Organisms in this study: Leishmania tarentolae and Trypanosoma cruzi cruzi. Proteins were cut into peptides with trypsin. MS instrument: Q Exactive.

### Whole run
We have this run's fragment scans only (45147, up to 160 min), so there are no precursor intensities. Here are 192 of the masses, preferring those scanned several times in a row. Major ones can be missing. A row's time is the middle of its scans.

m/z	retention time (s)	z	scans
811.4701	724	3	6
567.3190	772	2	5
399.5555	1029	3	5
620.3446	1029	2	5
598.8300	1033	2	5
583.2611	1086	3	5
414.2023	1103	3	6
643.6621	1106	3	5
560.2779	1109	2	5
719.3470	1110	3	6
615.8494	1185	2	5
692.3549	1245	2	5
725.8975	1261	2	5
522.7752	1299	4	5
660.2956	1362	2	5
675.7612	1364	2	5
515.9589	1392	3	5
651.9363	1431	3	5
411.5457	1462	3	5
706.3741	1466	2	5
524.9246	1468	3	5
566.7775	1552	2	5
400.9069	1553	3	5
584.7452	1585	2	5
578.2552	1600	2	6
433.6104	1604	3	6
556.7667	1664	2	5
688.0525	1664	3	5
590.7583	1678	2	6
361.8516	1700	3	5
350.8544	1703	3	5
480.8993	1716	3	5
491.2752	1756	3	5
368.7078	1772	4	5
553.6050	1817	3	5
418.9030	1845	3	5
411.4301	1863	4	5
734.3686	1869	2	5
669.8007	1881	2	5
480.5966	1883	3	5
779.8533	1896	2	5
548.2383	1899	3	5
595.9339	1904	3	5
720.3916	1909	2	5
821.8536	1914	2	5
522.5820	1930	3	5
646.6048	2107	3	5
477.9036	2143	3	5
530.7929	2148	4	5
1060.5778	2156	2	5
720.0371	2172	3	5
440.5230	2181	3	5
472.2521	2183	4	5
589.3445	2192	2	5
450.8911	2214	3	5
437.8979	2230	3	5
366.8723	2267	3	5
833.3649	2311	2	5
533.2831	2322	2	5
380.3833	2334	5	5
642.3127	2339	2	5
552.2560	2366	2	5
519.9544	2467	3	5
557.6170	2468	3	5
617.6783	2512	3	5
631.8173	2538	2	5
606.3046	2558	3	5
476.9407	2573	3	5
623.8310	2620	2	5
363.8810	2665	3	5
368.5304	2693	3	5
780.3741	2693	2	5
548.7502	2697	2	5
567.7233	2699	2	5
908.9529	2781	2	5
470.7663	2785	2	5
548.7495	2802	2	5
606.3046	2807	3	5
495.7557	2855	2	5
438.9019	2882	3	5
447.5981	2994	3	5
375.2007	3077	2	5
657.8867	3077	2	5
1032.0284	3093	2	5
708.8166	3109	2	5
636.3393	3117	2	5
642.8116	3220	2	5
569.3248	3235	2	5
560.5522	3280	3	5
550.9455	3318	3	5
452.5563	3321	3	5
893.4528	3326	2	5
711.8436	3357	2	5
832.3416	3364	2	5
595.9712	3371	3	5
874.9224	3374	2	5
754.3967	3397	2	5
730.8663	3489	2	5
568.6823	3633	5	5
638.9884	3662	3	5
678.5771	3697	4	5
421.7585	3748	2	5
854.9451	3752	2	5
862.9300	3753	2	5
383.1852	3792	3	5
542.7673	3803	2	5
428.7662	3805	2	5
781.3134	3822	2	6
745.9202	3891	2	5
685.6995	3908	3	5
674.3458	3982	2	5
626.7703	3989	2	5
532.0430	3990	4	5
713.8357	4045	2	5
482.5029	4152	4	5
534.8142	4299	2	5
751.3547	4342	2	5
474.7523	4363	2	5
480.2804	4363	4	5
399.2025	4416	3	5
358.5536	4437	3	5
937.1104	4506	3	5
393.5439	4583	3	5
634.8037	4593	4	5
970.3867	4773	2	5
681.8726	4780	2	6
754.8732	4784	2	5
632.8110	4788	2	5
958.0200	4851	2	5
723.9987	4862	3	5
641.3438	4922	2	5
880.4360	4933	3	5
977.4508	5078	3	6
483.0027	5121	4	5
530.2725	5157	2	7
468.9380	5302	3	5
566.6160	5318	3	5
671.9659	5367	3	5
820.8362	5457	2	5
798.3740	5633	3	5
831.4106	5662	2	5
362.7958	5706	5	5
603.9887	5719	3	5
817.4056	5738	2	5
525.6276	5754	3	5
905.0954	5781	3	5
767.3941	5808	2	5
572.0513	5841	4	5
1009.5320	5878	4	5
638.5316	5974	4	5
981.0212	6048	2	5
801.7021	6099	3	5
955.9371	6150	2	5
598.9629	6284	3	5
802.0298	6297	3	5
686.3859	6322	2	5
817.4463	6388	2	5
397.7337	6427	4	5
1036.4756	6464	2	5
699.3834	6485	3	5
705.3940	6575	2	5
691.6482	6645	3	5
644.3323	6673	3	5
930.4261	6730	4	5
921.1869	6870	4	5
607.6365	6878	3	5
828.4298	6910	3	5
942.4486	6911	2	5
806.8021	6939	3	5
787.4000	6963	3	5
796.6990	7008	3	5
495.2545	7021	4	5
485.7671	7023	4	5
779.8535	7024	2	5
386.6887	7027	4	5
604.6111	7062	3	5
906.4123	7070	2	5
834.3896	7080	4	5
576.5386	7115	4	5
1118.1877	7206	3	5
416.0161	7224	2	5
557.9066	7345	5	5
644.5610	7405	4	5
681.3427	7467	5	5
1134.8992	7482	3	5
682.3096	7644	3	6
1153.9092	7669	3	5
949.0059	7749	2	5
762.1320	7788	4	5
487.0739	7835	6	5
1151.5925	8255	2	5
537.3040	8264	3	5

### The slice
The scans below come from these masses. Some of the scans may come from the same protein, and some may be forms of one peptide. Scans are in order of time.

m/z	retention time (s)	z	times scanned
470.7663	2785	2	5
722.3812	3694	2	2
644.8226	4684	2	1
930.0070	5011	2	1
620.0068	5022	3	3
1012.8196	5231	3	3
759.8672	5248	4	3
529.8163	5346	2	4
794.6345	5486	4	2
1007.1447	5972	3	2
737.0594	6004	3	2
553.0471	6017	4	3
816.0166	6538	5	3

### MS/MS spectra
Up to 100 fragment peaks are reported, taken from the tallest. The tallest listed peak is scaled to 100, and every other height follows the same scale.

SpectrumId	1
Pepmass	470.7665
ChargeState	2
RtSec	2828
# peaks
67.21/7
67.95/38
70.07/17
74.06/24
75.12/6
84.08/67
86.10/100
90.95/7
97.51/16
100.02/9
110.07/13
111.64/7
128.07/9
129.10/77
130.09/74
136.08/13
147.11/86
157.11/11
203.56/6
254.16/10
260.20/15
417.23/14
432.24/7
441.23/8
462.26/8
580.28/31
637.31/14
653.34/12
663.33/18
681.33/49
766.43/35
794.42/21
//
Explained peaks:
  147.11 y1
  260.20 y2
  254.16 b2
  417.23 b3
  580.28 b4
  681.33 b5
  794.42 b6
  129.10 y1-H2O
  130.09 y1-NH3
  663.33 b5-H2O
  653.34 a5
  462.26 parent-NH3^2
  70.07 immonium P
  74.06 immonium T
  84.08 immonium K-NH3
  86.10 immonium L/I
  136.08 immonium Y
Call: RPYYTLK (high)

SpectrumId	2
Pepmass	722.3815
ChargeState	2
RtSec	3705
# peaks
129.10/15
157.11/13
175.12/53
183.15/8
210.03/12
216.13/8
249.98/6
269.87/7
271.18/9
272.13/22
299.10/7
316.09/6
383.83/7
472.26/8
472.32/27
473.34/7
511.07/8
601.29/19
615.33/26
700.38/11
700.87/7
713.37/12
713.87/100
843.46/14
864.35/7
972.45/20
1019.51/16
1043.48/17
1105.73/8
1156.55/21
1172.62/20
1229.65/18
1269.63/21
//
Explained peaks:
  175.12 y1
  472.32 y4
  843.46 y7
  1172.62 y10
  272.13 b2
  472.26 b4
  601.29 b5
  972.45 b8
  1043.48 b9
  1156.55 b10
  1269.63 b11
  157.11 y1-H2O
  271.18 y2-NH3
  713.37 parent-H2O^2
  713.87 parent-NH3^2
Call: RDTVEQNEALLR (high)

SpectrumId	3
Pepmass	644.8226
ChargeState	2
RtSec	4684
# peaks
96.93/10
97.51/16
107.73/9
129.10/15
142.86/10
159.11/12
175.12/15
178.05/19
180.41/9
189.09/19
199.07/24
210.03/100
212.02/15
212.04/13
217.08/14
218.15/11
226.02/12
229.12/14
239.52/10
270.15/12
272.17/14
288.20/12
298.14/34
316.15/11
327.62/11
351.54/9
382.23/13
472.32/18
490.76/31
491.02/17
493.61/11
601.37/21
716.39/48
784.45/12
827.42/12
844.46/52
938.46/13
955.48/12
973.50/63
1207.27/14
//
Explained peaks:
  175.12 y1
  288.20 y2
  472.32 y4
  601.37 y5
  716.39 y6
  844.46 y7
  973.50 y8
  217.08 b2
  316.15 b3
  827.42 y7-NH3
  955.48 y8-H2O
  199.07 b2-H2O
  298.14 b3-H2O
  189.09 a2
  229.12 VE internal
Call: DTVEQN(+0.98)EALLR (high)

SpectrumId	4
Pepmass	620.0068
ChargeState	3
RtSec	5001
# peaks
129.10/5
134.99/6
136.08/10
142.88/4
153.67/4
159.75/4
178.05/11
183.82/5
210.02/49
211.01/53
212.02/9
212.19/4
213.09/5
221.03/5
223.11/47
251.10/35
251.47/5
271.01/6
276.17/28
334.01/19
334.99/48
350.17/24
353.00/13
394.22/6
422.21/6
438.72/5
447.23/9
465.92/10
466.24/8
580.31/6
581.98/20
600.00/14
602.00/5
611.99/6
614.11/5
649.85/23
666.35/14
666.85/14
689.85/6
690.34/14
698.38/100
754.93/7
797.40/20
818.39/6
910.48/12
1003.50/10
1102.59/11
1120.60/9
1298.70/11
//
Explained peaks:
  276.17 y2
  690.34 y6
  818.39 y7
  1102.59 y10
  1298.70 y12
  649.85 y12^2
  698.38 y13^2
  754.93 y14^2
  251.10 b2
  350.17 b3
  223.11 a2
  136.08 immonium Y
Call: SYVLPPVVGKQPTTDTR (high)

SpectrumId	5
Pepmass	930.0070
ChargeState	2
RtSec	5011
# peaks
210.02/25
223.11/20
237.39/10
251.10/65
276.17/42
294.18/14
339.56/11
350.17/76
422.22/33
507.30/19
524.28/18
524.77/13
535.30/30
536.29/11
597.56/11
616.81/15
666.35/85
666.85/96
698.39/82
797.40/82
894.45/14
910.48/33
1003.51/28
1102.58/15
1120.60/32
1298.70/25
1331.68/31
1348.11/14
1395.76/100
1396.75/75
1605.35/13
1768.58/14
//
Explained peaks:
  276.17 y2
  1003.51 y9
  1102.58 y10
  1298.70 y12
  1395.76 y13
  698.39 y13^2
  251.10 b2
  350.17 b3
  223.11 a2
  294.18 PPV internal
Call: SYVLPPVVGKQPTTDTR with an M+1 precursor (fairly high)

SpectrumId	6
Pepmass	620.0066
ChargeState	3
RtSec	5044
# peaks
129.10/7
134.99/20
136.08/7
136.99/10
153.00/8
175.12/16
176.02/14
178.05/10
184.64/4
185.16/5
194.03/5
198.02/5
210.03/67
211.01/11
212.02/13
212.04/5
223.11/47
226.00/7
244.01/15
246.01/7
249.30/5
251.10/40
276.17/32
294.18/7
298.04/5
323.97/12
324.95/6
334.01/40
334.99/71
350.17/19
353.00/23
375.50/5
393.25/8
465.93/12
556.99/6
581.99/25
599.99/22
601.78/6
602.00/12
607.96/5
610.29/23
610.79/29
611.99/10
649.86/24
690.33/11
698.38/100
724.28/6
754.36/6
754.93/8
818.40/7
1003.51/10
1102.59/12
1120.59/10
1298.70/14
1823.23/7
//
Same precursor as scan 4. Shared peaks include scan 4's b3, y2, y7, y10, y12, y12^2, y13^2 and y14^2.
Explained peaks:
  175.12 y1
  276.17 y2
  818.40 y7
  1003.51 y9
  1102.59 y10
  1298.70 y12
  649.86 y12^2
  698.38 y13^2
  754.93 y14^2
  251.10 b2
  350.17 b3
  223.11 a2
  294.18 PPV internal
  393.25 PPVV internal
  136.08 immonium Y
Call: SYVLPPVVGKQPTTDTR (high)

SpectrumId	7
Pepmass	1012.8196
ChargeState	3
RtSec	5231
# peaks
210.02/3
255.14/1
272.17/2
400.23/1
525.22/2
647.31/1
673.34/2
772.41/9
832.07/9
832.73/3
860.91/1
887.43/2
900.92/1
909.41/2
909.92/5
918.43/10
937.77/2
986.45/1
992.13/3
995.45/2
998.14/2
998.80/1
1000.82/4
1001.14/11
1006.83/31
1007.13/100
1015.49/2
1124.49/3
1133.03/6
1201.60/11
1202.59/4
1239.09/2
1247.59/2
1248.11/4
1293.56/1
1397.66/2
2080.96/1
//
Explained peaks:
  272.17 y2
  400.23 y3
  673.34 y5
  772.41 y6
  887.43 y7
  1015.49 y8
  1201.60 y10
  2080.96 y19
  1247.59 y22^2
  860.91 b16^2
  918.43 b17^2
  1133.03 b21^2
  1239.09 b23^2
  255.14 y2-NH3
  1397.66 y25-NH3^2
  525.22 b5-H2O
  909.41 b17-H2O^2
  909.92 b17-NH3^2
  1124.49 b21-NH3^2
  1006.83 parent-H2O^3
  1007.13 parent-NH3^3
Call: QPTTDTRRPGVYSSSSDSVQDVLC(+57.02)QPR (fairly high)

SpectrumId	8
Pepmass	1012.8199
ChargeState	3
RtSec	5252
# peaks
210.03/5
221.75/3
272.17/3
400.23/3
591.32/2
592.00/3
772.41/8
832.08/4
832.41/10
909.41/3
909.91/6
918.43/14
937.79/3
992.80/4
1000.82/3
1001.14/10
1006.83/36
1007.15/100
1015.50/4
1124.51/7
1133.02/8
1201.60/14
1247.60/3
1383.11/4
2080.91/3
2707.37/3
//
The same precursor as scan 7 and at about the same time. Recurring here: that scan's b17^2, b21^2, y2, y3, y6, y8, y10 and y22^2.
Explained peaks:
  272.17 y2
  400.23 y3
  772.41 y6
  1015.50 y8
  1201.60 y10
  1247.60 y22^2
  937.79 y25^3
  918.43 b17^2
  1133.02 b21^2
  909.41 b17-H2O^2
  909.91 b17-NH3^2
  1124.51 b21-NH3^2
  1006.83 parent-H2O^3
  1007.15 parent-NH3^3
Call: QPTTDTRRPGVYSSSSDSVQDVLC(+57.02)QPR (low)

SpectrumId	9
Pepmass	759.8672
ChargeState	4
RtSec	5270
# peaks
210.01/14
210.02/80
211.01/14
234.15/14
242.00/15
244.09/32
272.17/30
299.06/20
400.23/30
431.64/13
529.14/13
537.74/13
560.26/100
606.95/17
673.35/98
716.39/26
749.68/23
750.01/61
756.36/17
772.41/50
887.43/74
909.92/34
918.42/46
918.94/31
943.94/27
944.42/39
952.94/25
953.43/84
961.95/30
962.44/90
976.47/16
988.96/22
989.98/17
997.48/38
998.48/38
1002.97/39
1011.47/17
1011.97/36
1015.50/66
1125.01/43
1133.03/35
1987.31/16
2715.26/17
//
The same neutral mass as scan 7, at another charge. Recurring here: that scan's b17^2, b21^2, y2, y3, y5, y6, y7 and y8.
Explained peaks:
  272.17 y2
  400.23 y3
  560.26 y4
  673.35 y5
  772.41 y6
  887.43 y7
  1015.50 y8
  918.42 b17^2
  961.95 b18^2
  1011.47 b19^2
  1133.03 b21^2
  997.48 y8-H2O
  998.48 y8-NH3
  909.92 b17-NH3^2
  952.94 b18-H2O^2
  953.43 b18-NH3^2
  1002.97 b19-NH3^2
  244.09 QD internal
  1011.97 b19^2+i
Call: QPTTDTRRPGVYSSSSDSVQDVLC(+57.02)QPR (fairly high)

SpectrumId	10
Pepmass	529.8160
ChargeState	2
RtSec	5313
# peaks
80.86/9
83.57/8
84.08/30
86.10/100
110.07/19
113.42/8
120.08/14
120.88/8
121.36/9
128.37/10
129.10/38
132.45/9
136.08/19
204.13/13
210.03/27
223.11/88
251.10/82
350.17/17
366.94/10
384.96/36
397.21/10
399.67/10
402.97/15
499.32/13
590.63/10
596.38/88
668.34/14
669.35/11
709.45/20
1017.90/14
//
Relative to scan 6, this peptide measures about 799.38 Da lighter. Recurring here: scan 6's b2 and b3. Moved by the same mass: that scan's y9 to 204.13 (y2 here), y12 to 499.32 (y5 here).
Explained peaks:
  204.13 y2
  499.32 y5
  596.38 y6
  709.45 y7
  251.10 b2
  350.17 b3
  129.10 y1-H2O
  223.11 a2
  84.08 immonium K-NH3
  86.10 immonium L/I
  136.08 immonium Y
Call: SYVLPPVVGK (high)

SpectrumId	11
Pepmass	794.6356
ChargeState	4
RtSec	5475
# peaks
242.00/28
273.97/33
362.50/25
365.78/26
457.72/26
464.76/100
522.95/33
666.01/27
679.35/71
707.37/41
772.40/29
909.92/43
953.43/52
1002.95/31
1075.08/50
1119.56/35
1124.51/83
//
Explained peaks:
  464.76 y7^2
  679.35 y11^2
  909.92 b17^2
  953.43 b18^2
  1124.51 b21^2
Call: (-17.03)-QPTTDTRRPGVYSSSSDSVQDVLC(+57.02)QPRR (low)

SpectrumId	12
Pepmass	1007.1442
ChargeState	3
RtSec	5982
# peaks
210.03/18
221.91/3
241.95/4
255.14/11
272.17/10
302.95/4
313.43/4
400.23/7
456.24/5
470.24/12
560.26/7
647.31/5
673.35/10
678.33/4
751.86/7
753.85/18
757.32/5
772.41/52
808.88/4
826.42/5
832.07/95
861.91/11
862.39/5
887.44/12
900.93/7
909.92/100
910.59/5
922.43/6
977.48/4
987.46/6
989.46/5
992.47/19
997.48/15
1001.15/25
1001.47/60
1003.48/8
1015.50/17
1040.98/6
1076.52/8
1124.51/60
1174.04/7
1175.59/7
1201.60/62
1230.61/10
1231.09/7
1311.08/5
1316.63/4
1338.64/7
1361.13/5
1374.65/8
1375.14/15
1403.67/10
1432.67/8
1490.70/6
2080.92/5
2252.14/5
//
Relative to scan 7, this peptide measures about 17.03 Da lighter. Recurring here: that scan's y2, y3, y5, y6, y7, y8 and y10. Moved by the same mass, divided by the ion's charge: that scan's b17^2 to 909.92, b21^2 to 1124.51.
Explained peaks:
  272.17 y2
  400.23 y3
  560.26 y4
  673.35 y5
  772.41 y6
  887.44 y7
  1015.50 y8
  1201.60 y10
  1316.63 y11
  1403.67 y12
  1490.70 y13
  992.47 y18^2
  1040.98 y19^2
  470.24 b8^2
  678.33 b12^2
  808.88 b15^2
  909.92 b17^2
  1124.51 b21^2
  1174.04 b22^2
  1374.65 b25^2
  255.14 y2-NH3
  997.48 y8-H2O
  922.43 b8-NH3
  1076.52 b10-NH3
  1175.59 b11-NH3
  1338.64 b12-NH3
  1001.15 parent-H2O^3
  1001.47 parent-NH3^3
  1375.14 b25^2+i
Call: (-17.03)-QPTTDTRRPGVYSSSSDSVQDVLC(+57.02)QPR (high)

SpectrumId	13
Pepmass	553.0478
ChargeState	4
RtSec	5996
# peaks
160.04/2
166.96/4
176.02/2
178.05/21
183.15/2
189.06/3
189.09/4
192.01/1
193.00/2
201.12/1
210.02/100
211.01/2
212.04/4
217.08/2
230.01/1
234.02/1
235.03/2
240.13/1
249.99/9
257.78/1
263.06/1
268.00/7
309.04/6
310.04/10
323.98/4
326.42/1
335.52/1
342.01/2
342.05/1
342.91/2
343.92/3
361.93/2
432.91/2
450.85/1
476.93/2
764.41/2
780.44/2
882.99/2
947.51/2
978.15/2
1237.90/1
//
Explained peaks:
  882.99 y14^2
  947.51 y15^2
  217.08 b2
  189.09 a2
Call: DTVEQNEALLRRPYYTLK (low)

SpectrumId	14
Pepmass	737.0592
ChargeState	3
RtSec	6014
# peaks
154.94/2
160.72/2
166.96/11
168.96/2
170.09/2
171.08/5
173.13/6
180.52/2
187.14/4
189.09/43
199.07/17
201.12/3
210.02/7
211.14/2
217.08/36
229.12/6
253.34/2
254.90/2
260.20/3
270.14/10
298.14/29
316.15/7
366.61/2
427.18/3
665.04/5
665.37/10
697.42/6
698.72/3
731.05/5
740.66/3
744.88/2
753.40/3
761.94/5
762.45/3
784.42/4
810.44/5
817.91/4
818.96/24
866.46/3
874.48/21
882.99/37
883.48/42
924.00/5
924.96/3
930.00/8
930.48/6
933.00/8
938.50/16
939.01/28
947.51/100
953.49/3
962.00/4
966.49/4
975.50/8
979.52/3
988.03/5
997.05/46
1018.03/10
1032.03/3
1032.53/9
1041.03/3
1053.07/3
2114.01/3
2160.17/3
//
Explained peaks:
  260.20 y2
  784.42 y6
  697.42 y11^2
  761.94 y12^2
  818.96 y13^2
  882.99 y14^2
  947.51 y15^2
  997.05 y16^2
  698.72 y17^3
  217.08 b2
  316.15 b3
  924.96 b15^2
  975.50 b16^2
  1032.03 b17^2
  810.44 y13-NH3^2
  874.48 y14-NH3^2
  938.50 y15-H2O^2
  939.01 y15-NH3^2
  988.03 y16-H2O^2
  199.07 b2-H2O
  298.14 b3-H2O
  427.18 b4-H2O
  966.49 b16-H2O^2
  189.09 a2
  731.05 parent-H2O^3
  173.13 TV-CO internal
  201.12 TV internal
  229.12 VE internal
Call: DTVEQNEALLRRPYYTLK (high)

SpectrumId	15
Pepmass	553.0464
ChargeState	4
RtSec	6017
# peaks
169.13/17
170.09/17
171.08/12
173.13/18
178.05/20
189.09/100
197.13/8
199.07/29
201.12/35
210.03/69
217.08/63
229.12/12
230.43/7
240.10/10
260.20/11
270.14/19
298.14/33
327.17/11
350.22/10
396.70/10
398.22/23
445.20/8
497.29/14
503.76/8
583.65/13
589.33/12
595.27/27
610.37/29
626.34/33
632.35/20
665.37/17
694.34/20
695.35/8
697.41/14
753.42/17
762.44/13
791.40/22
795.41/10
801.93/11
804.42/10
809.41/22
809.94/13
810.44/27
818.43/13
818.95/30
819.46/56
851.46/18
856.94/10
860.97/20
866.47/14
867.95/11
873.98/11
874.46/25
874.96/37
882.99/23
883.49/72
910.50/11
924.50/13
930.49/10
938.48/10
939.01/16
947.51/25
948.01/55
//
Same neutral mass as scan 14, at another charge and at about the same time. Recurring here: that scan's b2, y2, y11^2, y13^2, y14^2 and y15^2.
Explained peaks:
  260.20 y2
  697.41 y11^2
  818.95 y13^2
  882.99 y14^2
  947.51 y15^2
  217.08 b2
  445.20 b4
  753.42 y12-NH3^2
  809.94 y13-H2O^2
  810.44 y13-NH3^2
  873.98 y14-H2O^2
  874.46 y14-NH3^2
  939.01 y15-NH3^2
  199.07 b2-H2O
  298.14 b3-H2O
  189.09 a2
  819.46 y13^2+i
  874.96 y14-NH3^2+i
  948.01 y15^2+i
Call: DTVEQNEALLRRPYYTLK (fairly high)

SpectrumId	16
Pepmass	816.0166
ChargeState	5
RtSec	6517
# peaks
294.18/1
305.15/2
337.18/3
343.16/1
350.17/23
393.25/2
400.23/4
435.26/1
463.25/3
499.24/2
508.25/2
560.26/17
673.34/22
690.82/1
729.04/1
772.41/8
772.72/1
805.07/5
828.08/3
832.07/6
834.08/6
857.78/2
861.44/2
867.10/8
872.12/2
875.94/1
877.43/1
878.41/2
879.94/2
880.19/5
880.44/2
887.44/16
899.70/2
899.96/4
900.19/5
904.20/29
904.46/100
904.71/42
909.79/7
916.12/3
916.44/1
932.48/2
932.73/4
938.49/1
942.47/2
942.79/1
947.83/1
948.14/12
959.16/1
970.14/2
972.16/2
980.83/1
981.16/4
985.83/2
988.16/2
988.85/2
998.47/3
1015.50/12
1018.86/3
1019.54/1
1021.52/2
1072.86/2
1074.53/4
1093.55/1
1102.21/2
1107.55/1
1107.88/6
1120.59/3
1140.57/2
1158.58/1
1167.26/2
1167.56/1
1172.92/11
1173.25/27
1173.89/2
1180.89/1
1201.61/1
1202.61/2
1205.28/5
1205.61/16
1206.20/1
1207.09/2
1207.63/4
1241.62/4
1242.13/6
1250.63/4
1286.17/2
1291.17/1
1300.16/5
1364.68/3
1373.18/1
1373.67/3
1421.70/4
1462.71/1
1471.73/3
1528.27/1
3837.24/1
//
Against scan 9, the neutral mass is about 1039.61 Da heavier. The peaks in common include that scan's y3, y4, y5, y6, y7 and y8.
Explained peaks:
  400.23 y3
  560.26 y4
  673.34 y5
  337.18 y5^2
  772.41 y6
  887.44 y7
  1015.50 y8
  508.25 y8^2
  1201.61 y10
  832.07 y22^3
  970.14 y26^3
  1074.53 y29^3
  1107.55 y30^3
  1140.57 y31^3
  1205.28 y33^3
  350.17 b3
  463.25 b4
  959.16 b27^3
  988.16 b28^3
  1102.21 b31^3
  1172.92 b33^3
  998.47 y8-NH3
  499.24 y8-H2O^2
  435.26 a4
  294.18 PPV internal
  343.16 VQD internal
  393.25 PPVV internal
  1173.25 b33^3+i
  1202.61 y10+i
  1205.61 y33^3+i
Call: SYVLPPVVGKQPTTDTRRPGVYSSSSDSVQDVLC(+57.02)QPR (fairly high)

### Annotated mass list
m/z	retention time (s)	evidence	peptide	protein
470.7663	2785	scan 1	RPYYTLK	Uncharacterized protein (A0A2V2X530)
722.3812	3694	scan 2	RDTVEQNEALLR	Uncharacterized protein (A0A2V2X530)
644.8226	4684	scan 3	DTVEQN(+0.98)EALLR	Uncharacterized protein (A0A2V2X530)
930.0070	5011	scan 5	SYVLPPVVGKQPTTDTR with an M+1 precursor	Uncharacterized protein (A0A2V2X530)
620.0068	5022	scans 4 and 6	SYVLPPVVGKQPTTDTR	Uncharacterized protein (A0A2V2X530)
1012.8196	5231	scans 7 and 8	QPTTDTRRPGVYSSSSDSVQDVLC(+57.02)QPR	Uncharacterized protein (A0A2V2X530)
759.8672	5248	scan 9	QPTTDTRRPGVYSSSSDSVQDVLC(+57.02)QPR	Uncharacterized protein (A0A2V2X530)
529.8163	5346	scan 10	SYVLPPVVGK	Uncharacterized protein (A0A2V2X530)
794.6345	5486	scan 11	(-17.03)-QPTTDTRRPGVYSSSSDSVQDVLC(+57.02)QPRR (uncertain)	Uncharacterized protein (A0A2V2X530), if the peptide is right
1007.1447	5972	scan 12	(-17.03)-QPTTDTRRPGVYSSSSDSVQDVLC(+57.02)QPR	Uncharacterized protein (A0A2V2X530)
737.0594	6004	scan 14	DTVEQNEALLRRPYYTLK	Uncharacterized protein (A0A2V2X530)
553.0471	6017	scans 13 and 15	DTVEQNEALLRRPYYTLK	Uncharacterized protein (A0A2V2X530)
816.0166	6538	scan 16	SYVLPPVVGKQPTTDTRRPGVYSSSSDSVQDVLC(+57.02)QPR	Uncharacterized protein (A0A2V2X530)

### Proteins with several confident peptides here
- Scans 1, 2, 3, 4, 5, 6, 7, 9, 10, 12, 14, 15 and 16: 8 peptides of Uncharacterized protein (C3747_26g241, A0A2V2X530, Trypanosoma cruzi). These scans cover residues 34-89 of its 156 residues. Scans 8, 11 and 13 may belong here too.